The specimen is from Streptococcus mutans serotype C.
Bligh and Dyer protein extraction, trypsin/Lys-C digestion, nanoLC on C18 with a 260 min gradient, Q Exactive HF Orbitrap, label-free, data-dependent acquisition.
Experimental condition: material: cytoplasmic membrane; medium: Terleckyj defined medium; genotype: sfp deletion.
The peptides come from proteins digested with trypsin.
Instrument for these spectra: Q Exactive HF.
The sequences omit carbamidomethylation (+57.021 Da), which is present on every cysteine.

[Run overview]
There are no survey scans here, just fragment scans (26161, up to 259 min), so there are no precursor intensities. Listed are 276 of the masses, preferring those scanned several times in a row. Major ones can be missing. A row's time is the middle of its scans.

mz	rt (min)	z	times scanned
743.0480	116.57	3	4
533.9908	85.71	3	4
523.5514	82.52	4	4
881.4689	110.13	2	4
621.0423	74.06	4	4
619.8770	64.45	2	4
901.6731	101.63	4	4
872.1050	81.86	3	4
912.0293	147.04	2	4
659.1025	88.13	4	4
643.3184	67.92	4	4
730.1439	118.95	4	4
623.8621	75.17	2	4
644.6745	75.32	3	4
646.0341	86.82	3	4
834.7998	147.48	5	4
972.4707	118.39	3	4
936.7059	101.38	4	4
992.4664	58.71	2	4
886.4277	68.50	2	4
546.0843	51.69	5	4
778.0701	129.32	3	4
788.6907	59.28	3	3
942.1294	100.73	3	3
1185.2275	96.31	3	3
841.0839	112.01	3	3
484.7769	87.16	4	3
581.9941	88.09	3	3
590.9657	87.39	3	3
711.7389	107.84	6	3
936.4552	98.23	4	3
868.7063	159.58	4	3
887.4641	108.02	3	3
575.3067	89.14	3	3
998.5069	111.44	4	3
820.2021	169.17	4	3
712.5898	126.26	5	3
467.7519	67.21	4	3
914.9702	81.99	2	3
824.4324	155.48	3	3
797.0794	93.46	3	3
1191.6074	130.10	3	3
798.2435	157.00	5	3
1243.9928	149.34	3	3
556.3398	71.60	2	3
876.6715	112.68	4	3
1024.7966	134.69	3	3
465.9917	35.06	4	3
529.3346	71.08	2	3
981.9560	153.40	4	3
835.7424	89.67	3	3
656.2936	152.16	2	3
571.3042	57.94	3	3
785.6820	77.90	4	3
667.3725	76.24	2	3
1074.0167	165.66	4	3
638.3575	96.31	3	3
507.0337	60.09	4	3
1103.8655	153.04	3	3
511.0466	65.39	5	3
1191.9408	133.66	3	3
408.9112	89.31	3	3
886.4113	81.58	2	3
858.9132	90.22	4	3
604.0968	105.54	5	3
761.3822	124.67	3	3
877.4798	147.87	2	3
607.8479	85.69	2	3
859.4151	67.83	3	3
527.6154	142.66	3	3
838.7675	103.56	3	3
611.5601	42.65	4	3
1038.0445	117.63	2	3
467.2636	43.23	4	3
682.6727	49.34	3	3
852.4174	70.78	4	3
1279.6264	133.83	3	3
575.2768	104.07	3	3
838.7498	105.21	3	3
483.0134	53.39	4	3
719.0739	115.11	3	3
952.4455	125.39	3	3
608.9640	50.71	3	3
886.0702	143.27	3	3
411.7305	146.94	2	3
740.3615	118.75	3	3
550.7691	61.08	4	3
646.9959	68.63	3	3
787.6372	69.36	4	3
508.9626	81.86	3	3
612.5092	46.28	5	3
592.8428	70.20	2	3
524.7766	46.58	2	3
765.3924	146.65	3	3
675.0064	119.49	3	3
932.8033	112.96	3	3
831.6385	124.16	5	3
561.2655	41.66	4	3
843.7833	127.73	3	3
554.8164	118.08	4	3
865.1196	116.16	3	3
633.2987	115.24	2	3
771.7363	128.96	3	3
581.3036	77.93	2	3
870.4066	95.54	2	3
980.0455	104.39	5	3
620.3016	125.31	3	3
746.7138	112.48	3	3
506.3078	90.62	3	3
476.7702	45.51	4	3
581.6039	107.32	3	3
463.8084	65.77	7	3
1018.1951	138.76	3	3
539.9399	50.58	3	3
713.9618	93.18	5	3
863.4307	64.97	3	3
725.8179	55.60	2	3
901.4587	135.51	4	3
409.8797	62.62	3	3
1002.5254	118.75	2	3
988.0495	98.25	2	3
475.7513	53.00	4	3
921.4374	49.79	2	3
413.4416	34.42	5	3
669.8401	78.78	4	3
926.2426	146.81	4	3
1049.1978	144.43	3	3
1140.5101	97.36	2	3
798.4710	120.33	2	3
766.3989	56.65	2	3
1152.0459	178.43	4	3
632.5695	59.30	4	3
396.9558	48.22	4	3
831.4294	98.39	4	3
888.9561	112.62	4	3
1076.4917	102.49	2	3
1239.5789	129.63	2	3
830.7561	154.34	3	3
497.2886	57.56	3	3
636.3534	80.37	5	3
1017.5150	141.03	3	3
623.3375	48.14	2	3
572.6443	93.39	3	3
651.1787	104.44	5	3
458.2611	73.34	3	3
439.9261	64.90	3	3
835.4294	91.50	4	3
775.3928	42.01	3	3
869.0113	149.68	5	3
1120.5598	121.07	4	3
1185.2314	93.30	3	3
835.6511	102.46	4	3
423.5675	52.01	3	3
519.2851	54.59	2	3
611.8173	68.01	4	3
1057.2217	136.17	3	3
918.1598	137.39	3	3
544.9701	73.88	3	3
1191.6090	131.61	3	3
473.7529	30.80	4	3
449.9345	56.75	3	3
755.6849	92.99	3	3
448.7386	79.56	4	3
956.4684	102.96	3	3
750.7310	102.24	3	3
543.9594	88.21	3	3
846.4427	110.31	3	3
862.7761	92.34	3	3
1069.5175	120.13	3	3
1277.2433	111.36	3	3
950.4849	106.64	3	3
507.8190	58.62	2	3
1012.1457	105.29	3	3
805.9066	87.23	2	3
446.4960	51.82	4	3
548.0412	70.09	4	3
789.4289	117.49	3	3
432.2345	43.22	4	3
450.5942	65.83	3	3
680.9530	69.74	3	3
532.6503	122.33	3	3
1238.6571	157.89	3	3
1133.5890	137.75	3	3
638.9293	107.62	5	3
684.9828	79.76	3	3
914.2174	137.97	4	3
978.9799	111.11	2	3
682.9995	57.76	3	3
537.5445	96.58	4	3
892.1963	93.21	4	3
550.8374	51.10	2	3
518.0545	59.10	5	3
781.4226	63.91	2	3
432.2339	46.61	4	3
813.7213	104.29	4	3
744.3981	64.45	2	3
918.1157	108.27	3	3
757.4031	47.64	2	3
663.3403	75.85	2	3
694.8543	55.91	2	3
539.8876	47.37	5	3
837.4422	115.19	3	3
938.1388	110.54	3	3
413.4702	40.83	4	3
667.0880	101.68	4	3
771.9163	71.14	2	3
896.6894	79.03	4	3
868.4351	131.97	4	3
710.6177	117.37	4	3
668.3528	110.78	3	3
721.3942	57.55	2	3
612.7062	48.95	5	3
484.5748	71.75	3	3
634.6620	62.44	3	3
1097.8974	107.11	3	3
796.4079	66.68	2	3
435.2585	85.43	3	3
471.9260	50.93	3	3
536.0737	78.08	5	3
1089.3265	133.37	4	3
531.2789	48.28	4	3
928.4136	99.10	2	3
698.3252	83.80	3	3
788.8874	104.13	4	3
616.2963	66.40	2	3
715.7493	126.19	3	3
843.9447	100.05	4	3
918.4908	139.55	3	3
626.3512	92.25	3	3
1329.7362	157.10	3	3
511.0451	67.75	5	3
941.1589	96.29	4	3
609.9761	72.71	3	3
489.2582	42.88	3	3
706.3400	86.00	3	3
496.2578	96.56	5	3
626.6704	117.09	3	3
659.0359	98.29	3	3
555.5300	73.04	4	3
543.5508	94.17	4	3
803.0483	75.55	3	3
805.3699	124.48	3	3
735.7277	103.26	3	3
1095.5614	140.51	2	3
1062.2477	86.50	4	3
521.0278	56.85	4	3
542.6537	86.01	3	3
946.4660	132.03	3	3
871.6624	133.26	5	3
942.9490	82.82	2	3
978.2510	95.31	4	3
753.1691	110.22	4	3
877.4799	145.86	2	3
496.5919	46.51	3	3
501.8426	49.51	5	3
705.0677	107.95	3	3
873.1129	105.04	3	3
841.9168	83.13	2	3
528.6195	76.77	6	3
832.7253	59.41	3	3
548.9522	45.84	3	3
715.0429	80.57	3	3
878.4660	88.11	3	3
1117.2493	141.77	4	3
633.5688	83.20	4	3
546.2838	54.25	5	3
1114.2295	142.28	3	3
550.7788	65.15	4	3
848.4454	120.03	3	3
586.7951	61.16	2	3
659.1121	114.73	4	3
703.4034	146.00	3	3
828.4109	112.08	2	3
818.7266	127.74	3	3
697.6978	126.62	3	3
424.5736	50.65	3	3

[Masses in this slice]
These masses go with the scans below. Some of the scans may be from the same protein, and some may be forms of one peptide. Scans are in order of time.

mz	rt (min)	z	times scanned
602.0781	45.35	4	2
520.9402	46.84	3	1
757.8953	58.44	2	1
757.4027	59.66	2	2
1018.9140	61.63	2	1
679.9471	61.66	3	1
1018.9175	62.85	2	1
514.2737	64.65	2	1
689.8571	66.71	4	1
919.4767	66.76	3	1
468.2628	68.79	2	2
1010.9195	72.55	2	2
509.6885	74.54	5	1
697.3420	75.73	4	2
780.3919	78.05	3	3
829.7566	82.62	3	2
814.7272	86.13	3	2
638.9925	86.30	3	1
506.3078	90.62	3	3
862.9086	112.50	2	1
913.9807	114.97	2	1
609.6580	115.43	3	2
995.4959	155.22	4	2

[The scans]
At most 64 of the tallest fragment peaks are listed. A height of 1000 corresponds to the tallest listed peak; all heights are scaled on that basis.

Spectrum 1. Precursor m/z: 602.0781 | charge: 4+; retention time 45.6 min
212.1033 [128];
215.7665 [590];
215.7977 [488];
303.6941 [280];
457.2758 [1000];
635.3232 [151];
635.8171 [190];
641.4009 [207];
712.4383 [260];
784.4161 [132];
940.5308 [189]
Ion assignments:
ion	m/z
int. NP	212.1033
y4	457.2758
b11++	635.3232
y6	641.4009
y7	712.4383
b7	784.4161
y9	940.5308
Rank 1: QRQTAAQENKNPVDLAAIPNVK
Posterior probability: 90%

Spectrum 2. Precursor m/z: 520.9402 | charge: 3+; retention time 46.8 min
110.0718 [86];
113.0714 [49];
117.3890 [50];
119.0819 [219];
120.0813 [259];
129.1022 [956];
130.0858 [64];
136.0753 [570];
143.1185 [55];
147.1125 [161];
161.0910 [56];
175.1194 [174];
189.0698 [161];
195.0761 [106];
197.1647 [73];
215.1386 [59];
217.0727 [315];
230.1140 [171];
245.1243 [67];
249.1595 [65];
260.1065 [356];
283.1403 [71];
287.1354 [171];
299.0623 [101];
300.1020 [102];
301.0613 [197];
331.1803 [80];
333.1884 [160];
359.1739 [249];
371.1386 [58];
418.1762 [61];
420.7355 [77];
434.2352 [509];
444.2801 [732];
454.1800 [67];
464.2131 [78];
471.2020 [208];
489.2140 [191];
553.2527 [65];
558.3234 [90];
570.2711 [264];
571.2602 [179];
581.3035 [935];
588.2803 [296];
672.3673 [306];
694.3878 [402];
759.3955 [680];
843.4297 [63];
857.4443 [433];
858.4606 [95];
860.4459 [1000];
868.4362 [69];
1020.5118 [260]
Ion assignments:
ion	m/z
y1-H2O	129.1022
y1-NH3	130.0858
y1	147.1125
b2	230.1140
int. GMA	260.1065
b3	287.1354
int. GMAV	359.1739
b4	418.1762
y4	444.2801
b5-H2O	471.2020
b5	489.2140
y5	558.3234
b6-H2O	570.2711
b6-NH3	571.2602
b6	588.2803
y6	672.3673
y7	759.3955
y8-NH3	843.4297
y8	860.4459
Rank 1: TQGMAVITSNNPSLK
Posterior probability: 99%

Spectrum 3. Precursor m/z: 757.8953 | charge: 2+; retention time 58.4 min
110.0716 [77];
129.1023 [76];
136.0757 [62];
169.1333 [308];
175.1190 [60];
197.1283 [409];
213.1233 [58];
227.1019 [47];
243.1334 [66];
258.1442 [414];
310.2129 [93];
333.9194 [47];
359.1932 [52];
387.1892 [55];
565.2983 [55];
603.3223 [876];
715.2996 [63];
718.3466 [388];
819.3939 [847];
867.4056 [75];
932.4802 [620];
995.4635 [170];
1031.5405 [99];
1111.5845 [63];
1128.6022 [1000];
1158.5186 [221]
Ion assignments:
ion	m/z
int. PV-CO	169.1333
y1	175.1190
int. PV	197.1283
int. EP	227.1019
int. LE	243.1334
b3	258.1442
int. PVI	310.2129
a4	359.1932
b4	387.1892
b6-H2O	565.2983
y5	603.3223
y6	718.3466
y7	819.3939
y8	932.4802
y9	1031.5405
y10-NH3	1111.5845
y10	1128.6022
Rank 1: SGLEPVITN(deam)SLNNR
Posterior probability: 98%

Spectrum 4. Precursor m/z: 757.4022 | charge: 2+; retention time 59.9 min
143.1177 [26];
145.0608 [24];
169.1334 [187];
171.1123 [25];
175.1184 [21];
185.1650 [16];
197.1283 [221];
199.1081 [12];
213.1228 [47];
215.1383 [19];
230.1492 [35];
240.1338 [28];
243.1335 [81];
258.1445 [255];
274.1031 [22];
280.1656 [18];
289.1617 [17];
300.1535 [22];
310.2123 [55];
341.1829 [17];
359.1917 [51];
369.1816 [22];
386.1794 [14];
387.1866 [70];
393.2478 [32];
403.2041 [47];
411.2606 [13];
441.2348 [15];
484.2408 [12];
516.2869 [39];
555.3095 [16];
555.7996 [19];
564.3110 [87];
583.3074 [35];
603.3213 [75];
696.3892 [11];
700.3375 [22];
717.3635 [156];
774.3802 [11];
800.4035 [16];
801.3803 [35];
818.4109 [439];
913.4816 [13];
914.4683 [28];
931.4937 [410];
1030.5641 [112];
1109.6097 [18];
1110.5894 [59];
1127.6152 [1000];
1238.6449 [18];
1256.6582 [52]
Compared with scan 3, this peptide measures about 0.99 Da lighter. The peaks in common include that scan's b3, b4, y1 and y5. Moved by the same mass: scan 3's y6 to 717.3635, y7 to 818.4109, y8 to 931.4937, y9 to 1030.5641, y10 to 1127.6152.
Ion assignments:
ion	m/z
int. GL-CO	143.1177
b2	145.0608
int. PV-CO	169.1334
int. GL	171.1123
y1	175.1184
int. PV	197.1283
int. IT	215.1383
a3	230.1492
b3-H2O	240.1338
int. LE	243.1335
b3	258.1445
y2	289.1617
int. GLE	300.1535
int. PVI	310.2123
a4	359.1917
y3-NH3	386.1794
b4	387.1866
y3	403.2041
int. PVIT	411.2606
b5	484.2408
y4	516.2869
y10-H2O++	555.3095
y10-NH3++	555.7996
y10++	564.3110
b6	583.3074
y5	603.3213
b7	696.3892
y6-NH3	700.3375
y6	717.3635
y7-H2O	800.4035
y7-NH3	801.3803
y7	818.4109
y8-H2O	913.4816
y8-NH3	914.4683
y8	931.4937
y9	1030.5641
y10-H2O	1109.6097
y10-NH3	1110.5894
y10	1127.6152
y11-H2O	1238.6449
y11	1256.6582
Rank 1: SGLEPVITNSLNNR
Posterior probability: 99%

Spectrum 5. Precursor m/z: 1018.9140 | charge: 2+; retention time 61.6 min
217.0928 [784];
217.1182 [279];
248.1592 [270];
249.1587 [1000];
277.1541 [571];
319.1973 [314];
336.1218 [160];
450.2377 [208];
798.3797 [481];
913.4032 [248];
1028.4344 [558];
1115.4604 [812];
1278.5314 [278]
Ion assignments:
ion	m/z
y2	248.1592
a2	249.1587
b2	277.1541
y3	319.1973
y4	450.2377
y7	798.3797
y8	913.4032
y9	1028.4344
y10	1115.4604
y11	1278.5314
Rank 1: LYYGDM(ox)YSDDGQYMATK
Posterior probability: 99%

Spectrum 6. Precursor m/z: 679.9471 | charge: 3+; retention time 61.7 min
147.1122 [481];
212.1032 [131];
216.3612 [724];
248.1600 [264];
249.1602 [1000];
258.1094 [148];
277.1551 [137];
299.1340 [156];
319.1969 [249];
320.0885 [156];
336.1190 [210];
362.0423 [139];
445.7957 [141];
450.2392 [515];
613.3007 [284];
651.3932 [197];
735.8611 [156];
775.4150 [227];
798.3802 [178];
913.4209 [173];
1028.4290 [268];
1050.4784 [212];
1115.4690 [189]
Ion assignments:
ion	m/z
y1	147.1122
y2	248.1600
a2	249.1602
b2	277.1551
y3	319.1969
int. GDM(ox)	320.0885
int. YGD	336.1190
y4	450.2392
y5	613.3007
y7	798.3802
y8	913.4209
y9	1028.4290
y10	1115.4690
Rank 1: LYYGDM(ox)YSDDGQYMATK with an M+1 precursor
Posterior probability: 99%

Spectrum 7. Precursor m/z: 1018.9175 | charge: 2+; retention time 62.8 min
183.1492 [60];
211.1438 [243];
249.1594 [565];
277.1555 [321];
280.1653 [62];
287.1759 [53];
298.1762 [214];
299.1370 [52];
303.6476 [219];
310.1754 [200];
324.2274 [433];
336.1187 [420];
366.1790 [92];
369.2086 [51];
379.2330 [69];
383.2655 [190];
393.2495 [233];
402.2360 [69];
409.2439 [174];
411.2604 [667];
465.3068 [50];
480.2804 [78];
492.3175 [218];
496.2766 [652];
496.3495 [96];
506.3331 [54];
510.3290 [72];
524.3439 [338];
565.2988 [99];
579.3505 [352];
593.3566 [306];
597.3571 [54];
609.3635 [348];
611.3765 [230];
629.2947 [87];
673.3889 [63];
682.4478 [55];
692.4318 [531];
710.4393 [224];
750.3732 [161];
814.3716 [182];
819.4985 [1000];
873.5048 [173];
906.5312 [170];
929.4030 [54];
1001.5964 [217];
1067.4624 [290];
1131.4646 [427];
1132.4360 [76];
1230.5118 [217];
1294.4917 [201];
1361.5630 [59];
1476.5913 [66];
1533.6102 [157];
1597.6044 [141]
Ion assignments:
ion	m/z
a2	249.1594
b2	277.1555
y4-CH4SO	402.2360
y5-CH4SO	565.2988
y5	629.2947
y7-CH4SO	750.3732
y7	814.3716
y8	929.4030
y10-CH4SO	1067.4624
y10	1131.4646
y12-CH4SO	1361.5630
y13-CH4SO	1476.5913
y14-CH4SO	1533.6102
y14	1597.6044
Rank 1: LYYGDMYSDDGQYM(ox)ATK
Posterior probability: 90%

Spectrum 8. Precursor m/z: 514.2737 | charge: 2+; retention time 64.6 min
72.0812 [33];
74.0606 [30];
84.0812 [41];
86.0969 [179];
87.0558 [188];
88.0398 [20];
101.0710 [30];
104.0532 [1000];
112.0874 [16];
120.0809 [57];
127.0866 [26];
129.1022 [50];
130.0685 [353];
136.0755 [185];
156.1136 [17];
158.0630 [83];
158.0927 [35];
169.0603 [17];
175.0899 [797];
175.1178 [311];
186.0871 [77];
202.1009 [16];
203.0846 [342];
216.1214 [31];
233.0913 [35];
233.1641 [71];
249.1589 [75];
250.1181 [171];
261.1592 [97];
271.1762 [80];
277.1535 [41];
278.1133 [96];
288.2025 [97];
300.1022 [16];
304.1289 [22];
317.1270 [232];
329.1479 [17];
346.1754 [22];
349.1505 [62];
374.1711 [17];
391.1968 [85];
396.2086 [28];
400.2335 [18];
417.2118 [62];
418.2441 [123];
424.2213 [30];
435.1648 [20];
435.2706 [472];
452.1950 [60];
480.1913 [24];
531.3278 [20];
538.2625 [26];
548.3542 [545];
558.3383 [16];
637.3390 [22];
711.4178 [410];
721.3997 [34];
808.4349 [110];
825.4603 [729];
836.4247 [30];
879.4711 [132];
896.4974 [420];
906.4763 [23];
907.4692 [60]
Ion assignments:
ion	m/z
immonium L/I	86.0969
immonium N	87.0558
immonium M	104.0532
immonium R-NH3	112.0874
immonium F	120.0809
immonium Y	136.0755
y1-NH3	158.0927
a2	175.0899
y1	175.1178
int. AN	186.0871
b2	203.0846
int. IF-CO	233.1641
int. YI-CO	249.1589
int. NY-CO	250.1181
int. IF	261.1592
y2-NH3	271.1762
int. YI	277.1535
int. NY	278.1133
y2	288.2025
b3-NH3	300.1022
b3	317.1270
int. ANY	349.1505
int. NYI	391.1968
y3-NH3	418.2441
int. YIF	424.2213
y3	435.2706
a4	452.1950
b4	480.1913
y4-NH3	531.3278
int. NYIF	538.2625
y4	548.3542
y5	711.4178
y6-NH3	808.4349
y6	825.4603
y7-NH3	879.4711
y7	896.4974
Rank 1: MANYIFIR
Posterior probability: 99%

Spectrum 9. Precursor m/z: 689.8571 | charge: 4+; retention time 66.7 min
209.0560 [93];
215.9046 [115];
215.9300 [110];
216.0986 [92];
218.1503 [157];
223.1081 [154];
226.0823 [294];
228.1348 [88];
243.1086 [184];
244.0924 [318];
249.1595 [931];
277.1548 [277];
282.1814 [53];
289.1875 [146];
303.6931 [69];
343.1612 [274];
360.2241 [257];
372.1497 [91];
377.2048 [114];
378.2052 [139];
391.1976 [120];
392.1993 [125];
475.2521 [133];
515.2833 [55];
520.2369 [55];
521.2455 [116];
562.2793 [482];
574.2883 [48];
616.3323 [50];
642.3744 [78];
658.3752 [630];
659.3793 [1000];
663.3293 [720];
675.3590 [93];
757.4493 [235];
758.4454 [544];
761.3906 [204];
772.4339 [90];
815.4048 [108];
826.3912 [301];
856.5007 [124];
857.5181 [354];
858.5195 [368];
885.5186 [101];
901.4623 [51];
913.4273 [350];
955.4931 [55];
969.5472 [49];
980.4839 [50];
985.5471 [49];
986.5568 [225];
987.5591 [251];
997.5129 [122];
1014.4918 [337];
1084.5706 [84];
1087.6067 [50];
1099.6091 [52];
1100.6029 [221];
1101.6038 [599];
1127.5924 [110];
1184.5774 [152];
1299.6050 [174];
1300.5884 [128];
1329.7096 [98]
Ion assignments:
ion	m/z
y2	218.1503
b2-NH3	226.0823
b2	243.1086
y3	289.1875
y4	360.2241
b3	372.1497
y5	475.2521
y6	562.2793
y7	663.3293
b20+++	761.3906
y16++	815.4048
y8	826.3912
b7	901.4623
y9	913.4273
b8-NH3	997.5129
y12	1184.5774
y13	1299.6050
b11	1329.7096
Rank 1: NQEYRPLLLTTKDGLTSYTSDAAAK
Posterior probability: 99%
Probably co-isolated: YLNEVVPALTEK, 2+, precursor 688.38. Ions: b2 277.1548, y3 377.2048, b3 391.1976, b4 520.2369, y6 658.3752, y7 757.4493, b10 1100.6029

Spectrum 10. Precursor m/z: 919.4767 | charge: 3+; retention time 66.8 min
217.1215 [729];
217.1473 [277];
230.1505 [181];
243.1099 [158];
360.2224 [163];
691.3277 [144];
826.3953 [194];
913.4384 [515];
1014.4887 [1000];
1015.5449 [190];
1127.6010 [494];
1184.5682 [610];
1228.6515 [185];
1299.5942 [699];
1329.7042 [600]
The same neutral mass as scan 9, in a different charge state and at about the same time. The peaks in common include scan 9's b2, b11, y4, y8, y9, y12 and y13.
Ion assignments:
ion	m/z
int. TK	230.1505
b2	243.1099
y4	360.2224
b5	691.3277
y8	826.3953
y9	913.4384
y10	1014.4887
b9	1127.6010
y12	1184.5682
b10	1228.6515
y13	1299.5942
b11	1329.7042
Rank 1: NQEYRPLLLTTKDGLTSYTSDAAAK
Posterior probability: 90%

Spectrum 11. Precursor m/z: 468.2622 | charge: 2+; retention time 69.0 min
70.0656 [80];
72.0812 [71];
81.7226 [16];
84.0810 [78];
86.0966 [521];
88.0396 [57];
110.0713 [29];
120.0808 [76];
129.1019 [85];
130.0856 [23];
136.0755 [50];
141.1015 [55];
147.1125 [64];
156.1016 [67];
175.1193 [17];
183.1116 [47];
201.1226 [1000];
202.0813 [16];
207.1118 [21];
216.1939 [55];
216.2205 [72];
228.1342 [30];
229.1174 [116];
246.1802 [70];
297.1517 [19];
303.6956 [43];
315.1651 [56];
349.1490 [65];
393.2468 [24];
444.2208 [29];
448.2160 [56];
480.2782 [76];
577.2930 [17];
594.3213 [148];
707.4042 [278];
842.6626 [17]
Ion assignments:
ion	m/z
immonium V	72.0812
immonium K-NH3	84.0810
immonium L/I	86.0966
a1	88.0396
immonium F	120.0808
y1-H2O	129.1019
y1-NH3	130.0856
y1	147.1125
a2	201.1226
int. NS	202.0813
int. IN	228.1342
b2	229.1174
y2	246.1802
int. INS-H2O	297.1517
int. INS	315.1651
int. NSF	349.1490
y3	393.2468
int. NSFV	448.2160
y4	480.2782
y5-NH3	577.2930
y5	594.3213
y6	707.4042
Rank 1: DIINSFVK
Posterior probability: 99%

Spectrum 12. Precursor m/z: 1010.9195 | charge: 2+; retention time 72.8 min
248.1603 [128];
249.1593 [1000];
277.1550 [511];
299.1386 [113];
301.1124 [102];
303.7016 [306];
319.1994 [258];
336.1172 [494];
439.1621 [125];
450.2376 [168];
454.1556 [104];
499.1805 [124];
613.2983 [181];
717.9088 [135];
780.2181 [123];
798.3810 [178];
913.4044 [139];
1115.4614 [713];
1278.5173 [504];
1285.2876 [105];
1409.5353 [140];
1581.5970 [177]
Against scan 5, the neutral mass is about 15.99 Da lighter. Shared peaks include that scan's b2, y2, y3, y4, y7, y8, y10 and y11.
Ion assignments:
ion	m/z
y2	248.1603
a2	249.1593
b2	277.1550
int. DGQ	301.1124
y3	319.1994
int. YGD	336.1172
y4	450.2376
int. YYGD	499.1805
y5	613.2983
y7	798.3810
y8	913.4044
y10	1115.4614
y11	1278.5173
y14	1581.5970
Rank 1: LYYGDMYSDDGQYMATK
Posterior probability: 99%

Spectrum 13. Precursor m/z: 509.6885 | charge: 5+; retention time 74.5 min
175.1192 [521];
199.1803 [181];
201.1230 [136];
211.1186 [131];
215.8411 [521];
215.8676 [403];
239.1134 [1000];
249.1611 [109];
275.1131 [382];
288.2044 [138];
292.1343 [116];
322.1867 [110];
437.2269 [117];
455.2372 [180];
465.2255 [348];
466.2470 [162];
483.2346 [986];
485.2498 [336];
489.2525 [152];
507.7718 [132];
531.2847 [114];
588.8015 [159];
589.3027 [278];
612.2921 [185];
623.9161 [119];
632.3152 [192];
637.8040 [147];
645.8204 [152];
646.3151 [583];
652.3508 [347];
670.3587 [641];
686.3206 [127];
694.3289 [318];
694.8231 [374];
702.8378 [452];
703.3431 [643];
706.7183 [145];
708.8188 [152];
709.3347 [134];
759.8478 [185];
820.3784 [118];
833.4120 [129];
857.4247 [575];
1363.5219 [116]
Ion assignments:
ion	m/z
y1	175.1192
b2	201.1230
y2	288.2044
y8++	466.2470
y4	531.2847
y17+++	652.3508
y18+++	706.7183
Rank 1: LSLLYALTRPLEKDASNKNEIR
Posterior probability: 85%
Not ruled out: something else - 15%
Probably co-isolated: HTPFFNNYRPQFYFR, 4+, precursor 509.25. Ions: b2 239.1134, y2 322.1867, b4 483.2346, y3 485.2498, y4 632.3152, y6 857.4247

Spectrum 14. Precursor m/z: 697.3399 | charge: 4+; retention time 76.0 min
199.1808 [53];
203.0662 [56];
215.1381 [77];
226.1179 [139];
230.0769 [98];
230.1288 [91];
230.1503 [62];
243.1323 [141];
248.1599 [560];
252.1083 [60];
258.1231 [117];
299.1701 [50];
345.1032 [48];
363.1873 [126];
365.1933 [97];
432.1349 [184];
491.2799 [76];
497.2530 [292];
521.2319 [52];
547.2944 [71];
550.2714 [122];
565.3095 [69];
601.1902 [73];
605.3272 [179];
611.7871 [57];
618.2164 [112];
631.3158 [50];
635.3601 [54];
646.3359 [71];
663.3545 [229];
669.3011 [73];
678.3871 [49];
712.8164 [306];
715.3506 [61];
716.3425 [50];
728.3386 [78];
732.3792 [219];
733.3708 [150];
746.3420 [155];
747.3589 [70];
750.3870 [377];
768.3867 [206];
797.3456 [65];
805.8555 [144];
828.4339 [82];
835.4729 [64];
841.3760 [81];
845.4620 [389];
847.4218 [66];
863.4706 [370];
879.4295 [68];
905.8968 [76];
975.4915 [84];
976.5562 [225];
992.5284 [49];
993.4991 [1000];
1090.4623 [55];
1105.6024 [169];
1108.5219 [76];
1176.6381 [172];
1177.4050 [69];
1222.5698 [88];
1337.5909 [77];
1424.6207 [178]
Ion assignments:
ion	m/z
int. SD	203.0662
int. LE-CO	215.1381
int. PQ	226.1179
int. DN	230.0769
int. AW-CO	230.1288
y2-H2O	230.1503
int. LE	243.1323
y2	248.1599
int. NH	252.1083
int. AW	258.1231
b3	299.1701
int. DND	345.1032
y3	363.1873
int. INH	365.1933
int. SDND	432.1349
y4	491.2799
y8++	497.2530
int. YNKD	521.2319
b5	550.2714
y5	605.3272
y10++	611.7871
int. PQYNK	631.3158
a6	635.3601
b6-NH3	646.3359
b6	663.3545
y11++	669.3011
y12++	712.8164
b7-H2O	732.3792
int. PQYNKD	746.3420
b7	750.3870
y6	768.3867
y13-NH3++	797.3456
y13++	805.8555
a8	835.4729
y14++	841.3760
b8-H2O	845.4620
b8	863.4706
y15++	905.8968
y8-H2O	975.4915
b9	976.5562
y8	993.4991
b10	1105.6024
y9	1108.5219
b11	1176.6381
y10	1222.5698
y11	1337.5909
y12	1424.6207
Rank 1: NAINHLSILEAWSDNDPQYNKDTK
Posterior probability: 99%

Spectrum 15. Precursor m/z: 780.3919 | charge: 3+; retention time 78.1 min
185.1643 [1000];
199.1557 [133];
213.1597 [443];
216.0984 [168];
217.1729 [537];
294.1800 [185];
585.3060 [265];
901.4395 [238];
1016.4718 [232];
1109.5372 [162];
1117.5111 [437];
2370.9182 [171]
Ion assignments:
ion	m/z
a2	185.1643
b2	213.1597
int. NT	216.0984
y2	294.1800
y4	585.3060
y7	901.4395
y8	1016.4718
y9	1117.5111
Rank 1: VLYFDKNTGALTDTSQYQFK
Posterior probability: 90%

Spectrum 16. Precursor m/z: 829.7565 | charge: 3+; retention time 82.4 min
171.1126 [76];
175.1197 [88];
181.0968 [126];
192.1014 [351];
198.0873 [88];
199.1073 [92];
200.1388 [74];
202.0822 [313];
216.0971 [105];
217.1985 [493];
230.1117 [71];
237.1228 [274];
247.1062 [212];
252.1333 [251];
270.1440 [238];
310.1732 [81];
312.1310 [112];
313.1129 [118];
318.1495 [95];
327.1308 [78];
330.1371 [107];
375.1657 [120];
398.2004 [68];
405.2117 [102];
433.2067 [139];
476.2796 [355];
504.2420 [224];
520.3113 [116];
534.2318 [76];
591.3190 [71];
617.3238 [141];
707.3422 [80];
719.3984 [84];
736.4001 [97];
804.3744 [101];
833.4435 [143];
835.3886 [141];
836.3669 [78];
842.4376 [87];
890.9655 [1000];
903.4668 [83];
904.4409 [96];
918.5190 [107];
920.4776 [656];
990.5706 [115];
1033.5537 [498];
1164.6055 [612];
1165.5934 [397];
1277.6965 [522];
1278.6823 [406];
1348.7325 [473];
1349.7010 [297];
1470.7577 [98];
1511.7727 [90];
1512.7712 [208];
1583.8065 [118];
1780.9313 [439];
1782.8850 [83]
Ion assignments:
ion	m/z
int. PT-CO	171.1126
y1	175.1197
int. PT-H2O	181.0968
int. QS-H2O	198.0873
int. PT	199.1073
int. SN	202.0822
int. QS	216.0971
int. TQ	230.1117
a2	237.1228
b2-H2O	247.1062
int. PTA-H2O	252.1333
int. PTA	270.1440
b3-H2O	375.1657
int. PTAY	433.2067
y4	476.2796
int. PTAYA	504.2420
y5	591.3190
int. PTAYAL	617.3238
b6	707.3422
y6	719.3984
b7	804.3744
y7	833.4435
y15++	842.4376
y16++	890.9655
y8-NH3	903.4668
y8	920.4776
y9	1033.5537
y10	1164.6055
y11	1277.6965
y12	1348.7325
y13	1511.7727
y16	1780.9313
Rank 1: YTQSNIPTAYALMLSNKDSITR
Posterior probability: 99%

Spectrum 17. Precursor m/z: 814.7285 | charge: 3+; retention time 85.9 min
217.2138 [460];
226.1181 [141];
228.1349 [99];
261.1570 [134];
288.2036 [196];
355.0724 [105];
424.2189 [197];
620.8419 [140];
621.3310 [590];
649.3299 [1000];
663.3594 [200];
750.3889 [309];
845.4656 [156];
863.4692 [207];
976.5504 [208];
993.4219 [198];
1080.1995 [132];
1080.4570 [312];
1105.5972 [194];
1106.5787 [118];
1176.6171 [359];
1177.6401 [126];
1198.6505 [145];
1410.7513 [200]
Compared with scan 14, the neutral mass is about 344.17 Da lighter. Recurring here: that scan's b6, b7, b8, b9, b10 and b11. Moved by the same mass: that scan's y5 to 261.1570 (y2 here), y6 to 424.2189 (y3 here), y8 to 649.3299 (y5 here), y11 to 993.4219 (y8 here), y12 to 1080.4570 (y9 here).
Ion assignments:
ion	m/z
int. PQ	226.1181
int. IN	228.1349
y2	261.1570
y3	424.2189
y5	649.3299
b6	663.3594
b7	750.3889
b8-H2O	845.4656
b8	863.4692
b9	976.5504
y8	993.4219
y9	1080.4570
b10	1105.5972
b11	1176.6171
Rank 1: NAINHLSILEAWSDNDPQYNK
Posterior probability: 99%

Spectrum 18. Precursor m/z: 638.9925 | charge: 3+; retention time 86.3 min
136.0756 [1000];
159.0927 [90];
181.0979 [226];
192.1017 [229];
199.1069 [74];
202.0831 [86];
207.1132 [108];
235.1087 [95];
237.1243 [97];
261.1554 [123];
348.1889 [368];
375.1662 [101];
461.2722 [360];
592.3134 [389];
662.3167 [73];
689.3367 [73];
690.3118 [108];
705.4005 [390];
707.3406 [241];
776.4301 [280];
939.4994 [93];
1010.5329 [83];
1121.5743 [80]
Compared with scan 16, the neutral mass is about 572.29 Da lighter. Recurring here: that scan's b6. Moved by the same mass: scan 16's y7 to 261.1554 (y2 here), y8 to 348.1889 (y3 here), y9 to 461.2722 (y4 here), y10 to 592.3134 (y5 here), y11 to 705.4005 (y6 here).
Ion assignments:
ion	m/z
immonium Y	136.0756
int. PT-H2O	181.0979
int. PT	199.1069
int. SN	202.0831
int. AY-CO	207.1132
int. AY	235.1087
a2	237.1243
y2	261.1554
y3	348.1889
b3-H2O	375.1662
y4	461.2722
y5	592.3134
b6-H2O	689.3367
b6-NH3	690.3118
y6	705.4005
b6	707.3406
y7	776.4301
y8	939.4994
y9	1010.5329
Rank 1: YTQSNIPTAYALMLSNK
Posterior probability: 99%

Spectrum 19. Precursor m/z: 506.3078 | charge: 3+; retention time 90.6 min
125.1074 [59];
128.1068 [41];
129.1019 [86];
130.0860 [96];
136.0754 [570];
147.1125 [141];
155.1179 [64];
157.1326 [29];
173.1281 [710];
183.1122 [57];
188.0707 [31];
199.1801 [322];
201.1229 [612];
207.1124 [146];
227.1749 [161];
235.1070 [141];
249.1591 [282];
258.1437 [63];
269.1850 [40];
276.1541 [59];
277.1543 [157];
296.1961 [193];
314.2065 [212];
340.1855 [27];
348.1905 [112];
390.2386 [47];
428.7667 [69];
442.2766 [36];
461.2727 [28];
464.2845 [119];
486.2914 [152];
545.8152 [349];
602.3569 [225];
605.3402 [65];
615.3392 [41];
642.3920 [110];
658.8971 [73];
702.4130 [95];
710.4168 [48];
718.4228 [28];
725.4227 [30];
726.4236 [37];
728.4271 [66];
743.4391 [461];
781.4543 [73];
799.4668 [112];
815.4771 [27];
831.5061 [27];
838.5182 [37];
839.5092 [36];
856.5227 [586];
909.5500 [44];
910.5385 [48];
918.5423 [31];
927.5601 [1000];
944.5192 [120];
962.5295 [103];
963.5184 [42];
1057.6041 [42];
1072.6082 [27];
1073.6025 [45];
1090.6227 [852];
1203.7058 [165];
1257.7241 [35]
Ion assignments:
ion	m/z
y1-H2O	129.1019
y1-NH3	130.0860
immonium Y	136.0754
y1	147.1125
a2	173.1281
b2-H2O	183.1122
int. LL-CO	199.1801
b2	201.1229
int. YA-CO	207.1124
int. LL	227.1749
int. YA	235.1070
int. LY-CO	249.1591
y2-H2O	258.1437
y2	276.1541
int. LY	277.1543
b3-H2O	296.1961
b3	314.2065
int. PLE	340.1855
int. LYA	348.1905
int. LLY	390.2386
y7++	428.7667
int. ALTR	442.2766
int. LLYA	461.2727
y8++	464.2845
y4	486.2914
y9++	545.8152
y10++	602.3569
y5	642.3920
y11++	658.8971
y12++	702.4130
y6-H2O	725.4227
y6	743.4391
y7-H2O	838.5182
y7	856.5227
y8-H2O	909.5500
y8-NH3	910.5385
y8	927.5601
y9-H2O	1072.6082
y9-NH3	1073.6025
y9	1090.6227
y10	1203.7058
Rank 1: LSLLYALTRPLEK
Posterior probability: 99%

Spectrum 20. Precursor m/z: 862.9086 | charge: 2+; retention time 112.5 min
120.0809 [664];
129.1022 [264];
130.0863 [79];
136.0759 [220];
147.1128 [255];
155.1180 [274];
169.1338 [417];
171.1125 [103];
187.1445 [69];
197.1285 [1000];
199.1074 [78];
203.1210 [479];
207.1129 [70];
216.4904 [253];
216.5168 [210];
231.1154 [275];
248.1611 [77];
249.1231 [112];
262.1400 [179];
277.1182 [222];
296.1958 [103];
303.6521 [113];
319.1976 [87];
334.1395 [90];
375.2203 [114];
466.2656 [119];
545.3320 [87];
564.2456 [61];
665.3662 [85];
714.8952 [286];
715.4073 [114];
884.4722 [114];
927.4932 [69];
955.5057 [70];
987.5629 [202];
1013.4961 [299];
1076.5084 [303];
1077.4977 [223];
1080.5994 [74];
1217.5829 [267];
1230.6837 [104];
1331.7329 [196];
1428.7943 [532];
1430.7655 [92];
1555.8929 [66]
Ion assignments:
ion	m/z
immonium F	120.0809
y1-H2O	129.1022
y1-NH3	130.0863
y1	147.1128
a2	203.1210
b2	231.1154
y2	248.1611
y3	319.1976
int. FEG	334.1395
y4	466.2656
b5	564.2456
y6	665.3662
y9	1013.4961
y11	1217.5829
Rank 1: VMFEGFSNFQAFATK with an M+1 precursor
Posterior probability: 90%
Probably co-isolated: VPVPTGSVTELVAVLDK, 2+, precursor 862.50. Ions: b2 197.1285, y2 262.1400, b3 296.1958, y3 375.2203, y5 545.3320, b11 1080.5994, y13 1331.7329, y14 1428.7943

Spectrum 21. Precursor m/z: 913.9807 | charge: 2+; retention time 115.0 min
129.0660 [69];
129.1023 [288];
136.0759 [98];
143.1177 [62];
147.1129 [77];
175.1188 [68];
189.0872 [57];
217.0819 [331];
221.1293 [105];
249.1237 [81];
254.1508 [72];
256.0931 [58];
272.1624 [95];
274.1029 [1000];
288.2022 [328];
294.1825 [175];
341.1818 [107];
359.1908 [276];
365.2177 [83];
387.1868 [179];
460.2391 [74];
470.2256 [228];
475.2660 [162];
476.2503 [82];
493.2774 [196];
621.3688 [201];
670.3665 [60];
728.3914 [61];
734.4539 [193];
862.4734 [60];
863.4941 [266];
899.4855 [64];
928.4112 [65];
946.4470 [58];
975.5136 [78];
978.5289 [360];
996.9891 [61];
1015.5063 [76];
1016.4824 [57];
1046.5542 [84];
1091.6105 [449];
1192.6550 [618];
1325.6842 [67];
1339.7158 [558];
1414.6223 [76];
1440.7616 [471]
Ion assignments:
ion	m/z
y1-H2O	129.1023
y1	147.1129
a2	189.0872
b2	217.0819
int. TF-CO	221.1293
int. TF	249.1237
int. GLT-H2O	254.1508
b3-H2O	256.0931
int. GLT	272.1624
b3	274.1029
y2	294.1825
a4	359.1908
y3	365.2177
b4	387.1868
b5-H2O	470.2256
y4-H2O	475.2660
y4-NH3	476.2503
y4	493.2774
y5	621.3688
y11++	670.3665
y6	734.4539
y7	863.4941
b9-H2O	946.4470
y8	978.5289
y9	1091.6105
y10	1192.6550
y11	1339.7158
y12	1440.7616
Rank 1: TDGLTFTLDELKQAFK
Posterior probability: 99%

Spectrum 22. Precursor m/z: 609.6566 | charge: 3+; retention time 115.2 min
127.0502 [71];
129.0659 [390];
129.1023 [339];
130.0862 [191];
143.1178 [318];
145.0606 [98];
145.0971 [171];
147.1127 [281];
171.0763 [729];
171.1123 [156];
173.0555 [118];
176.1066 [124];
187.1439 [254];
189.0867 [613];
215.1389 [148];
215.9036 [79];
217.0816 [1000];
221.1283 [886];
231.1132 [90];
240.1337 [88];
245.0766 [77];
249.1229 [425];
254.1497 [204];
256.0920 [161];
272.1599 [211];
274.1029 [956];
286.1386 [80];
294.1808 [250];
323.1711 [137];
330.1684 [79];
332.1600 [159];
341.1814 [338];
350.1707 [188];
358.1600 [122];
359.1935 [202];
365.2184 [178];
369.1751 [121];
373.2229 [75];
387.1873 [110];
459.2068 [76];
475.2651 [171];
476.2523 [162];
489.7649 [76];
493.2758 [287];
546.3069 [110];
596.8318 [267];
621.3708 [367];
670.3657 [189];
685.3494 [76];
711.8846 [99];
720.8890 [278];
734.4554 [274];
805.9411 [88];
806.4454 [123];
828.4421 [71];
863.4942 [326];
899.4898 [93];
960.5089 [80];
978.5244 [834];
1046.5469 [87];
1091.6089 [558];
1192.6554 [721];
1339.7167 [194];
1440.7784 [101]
The same neutral mass as scan 21, at another charge and at about the same time. Recurring here: that scan's y6, y7, y8, y9, y10, y11, y11++ and y12.
Ion assignments:
ion	m/z
y1-H2O	129.1023
y1-NH3	130.0862
int. GL-CO	143.1178
int. DG-CO	145.0606
y1	147.1127
int. GL	171.1123
int. DG	173.0555
int. LT-CO	187.1439
a2	189.0867
int. LT	215.1389
b2	217.0816
int. TF-CO	221.1283
int. TF-H2O	231.1132
int. DE	245.0766
int. TF	249.1229
int. GLT-H2O	254.1497
b3-H2O	256.0920
int. GLT	272.1599
b3	274.1029
int. DGL	286.1386
y2	294.1808
int. TLD	330.1684
int. TFT-H2O	332.1600
int. TFT	350.1707
int. LDE	358.1600
a4	359.1935
y3	365.2184
b4-H2O	369.1751
b4	387.1873
int. TLDE	459.2068
y4-H2O	475.2651
y4-NH3	476.2523
y8++	489.7649
y4	493.2758
y9++	546.3069
y10++	596.8318
y5	621.3708
y11++	670.3657
y12-H2O++	711.8846
y12++	720.8890
y6	734.4554
y14++	805.9411
y14++ isotope	806.4454
y7	863.4942
y8-H2O	960.5089
y8	978.5244
y9	1091.6089
y10	1192.6554
y11	1339.7167
y12	1440.7784
Rank 1: TDGLTFTLDELKQAFK
Posterior probability: 99%

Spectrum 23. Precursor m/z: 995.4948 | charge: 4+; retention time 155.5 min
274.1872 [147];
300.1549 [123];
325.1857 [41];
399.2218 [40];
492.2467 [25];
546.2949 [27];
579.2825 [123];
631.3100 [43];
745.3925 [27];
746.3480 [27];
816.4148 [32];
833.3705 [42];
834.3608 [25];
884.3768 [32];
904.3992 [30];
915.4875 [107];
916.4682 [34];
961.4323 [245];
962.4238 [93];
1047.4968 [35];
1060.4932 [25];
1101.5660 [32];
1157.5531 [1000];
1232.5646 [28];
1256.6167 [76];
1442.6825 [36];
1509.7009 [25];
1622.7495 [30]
Ion assignments:
ion	m/z
y2	274.1872
b3	300.1549
int. LNP	325.1857
b4	399.2218
b5	546.2949
y11++	579.2825
y5	631.3100
y6	746.3480
y7	833.3705
y8	904.3992
y9	961.4323
b10	1047.4968
y10	1060.4932
y11	1157.5531
b12	1232.5646
y12	1256.6167
y13	1442.6825
b15	1622.7495
Rank 1: GELVFDASDIQGYLNPQVSGYLAVWVPVGASDNQDVR
Posterior probability: 90%

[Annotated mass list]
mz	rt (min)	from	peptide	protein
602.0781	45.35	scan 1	QRQTAAQENKNPVDLAAIPNVK	gtfD
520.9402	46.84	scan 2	TQGMAVITSNNPSLK	gtfD
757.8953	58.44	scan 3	SGLEPVITN(deam)SLNNR	gtfD
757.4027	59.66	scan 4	SGLEPVITNSLNNR	gtfD
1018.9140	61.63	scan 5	LYYGDM(ox)YSDDGQYMATK	gtfD
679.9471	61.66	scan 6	LYYGDM(ox)YSDDGQYMATK with an M+1 precursor	gtfD
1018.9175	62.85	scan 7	LYYGDMYSDDGQYM(ox)ATK	gtfD
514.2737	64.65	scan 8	MANYIFIR	gtfD
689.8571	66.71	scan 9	NQEYRPLLLTTKDGLTSYTSDAAAK	gtfD
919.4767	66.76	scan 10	NQEYRPLLLTTKDGLTSYTSDAAAK	gtfD
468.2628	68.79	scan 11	DIINSFVK	gtfD
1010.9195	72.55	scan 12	LYYGDMYSDDGQYMATK	gtfD
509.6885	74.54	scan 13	LSLLYALTRPLEKDASNKNEIR	gtfD
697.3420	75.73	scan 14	NAINHLSILEAWSDNDPQYNKDTK	gtfD
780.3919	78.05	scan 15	VLYFDKNTGALTDTSQYQFK	gtfD
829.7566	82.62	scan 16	YTQSNIPTAYALMLSNKDSITR	gtfD
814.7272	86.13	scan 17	NAINHLSILEAWSDNDPQYNK	gtfD
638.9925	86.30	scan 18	YTQSNIPTAYALMLSNK	gtfD
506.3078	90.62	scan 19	LSLLYALTRPLEK	gtfD
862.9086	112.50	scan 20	VMFEGFSNFQAFATK with an M+1 precursor	gtfB (or a close relative)
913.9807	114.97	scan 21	TDGLTFTLDELKQAFK	gtfD
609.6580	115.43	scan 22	TDGLTFTLDELKQAFK	gtfD
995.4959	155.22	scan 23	GELVFDASDIQGYLNPQVSGYLAVWVPVGASDNQDVR	gtfD

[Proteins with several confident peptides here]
- Scans 1, 2, 3, 4, 5, 6, 7, 8, 9, 10, 11, 12, 13, 14, 15, 16, 17, 18, 19, 21, 22 and 23: 16 peptides of Glucosyltransferase-S (gtfD, P49331). These scans cover residues 154-175, 202-221, 345-352, 494-517, 529-564, 574-581, 603-618, 631-669, 735-749, 766-790 and 800-836 of its 1462 residues.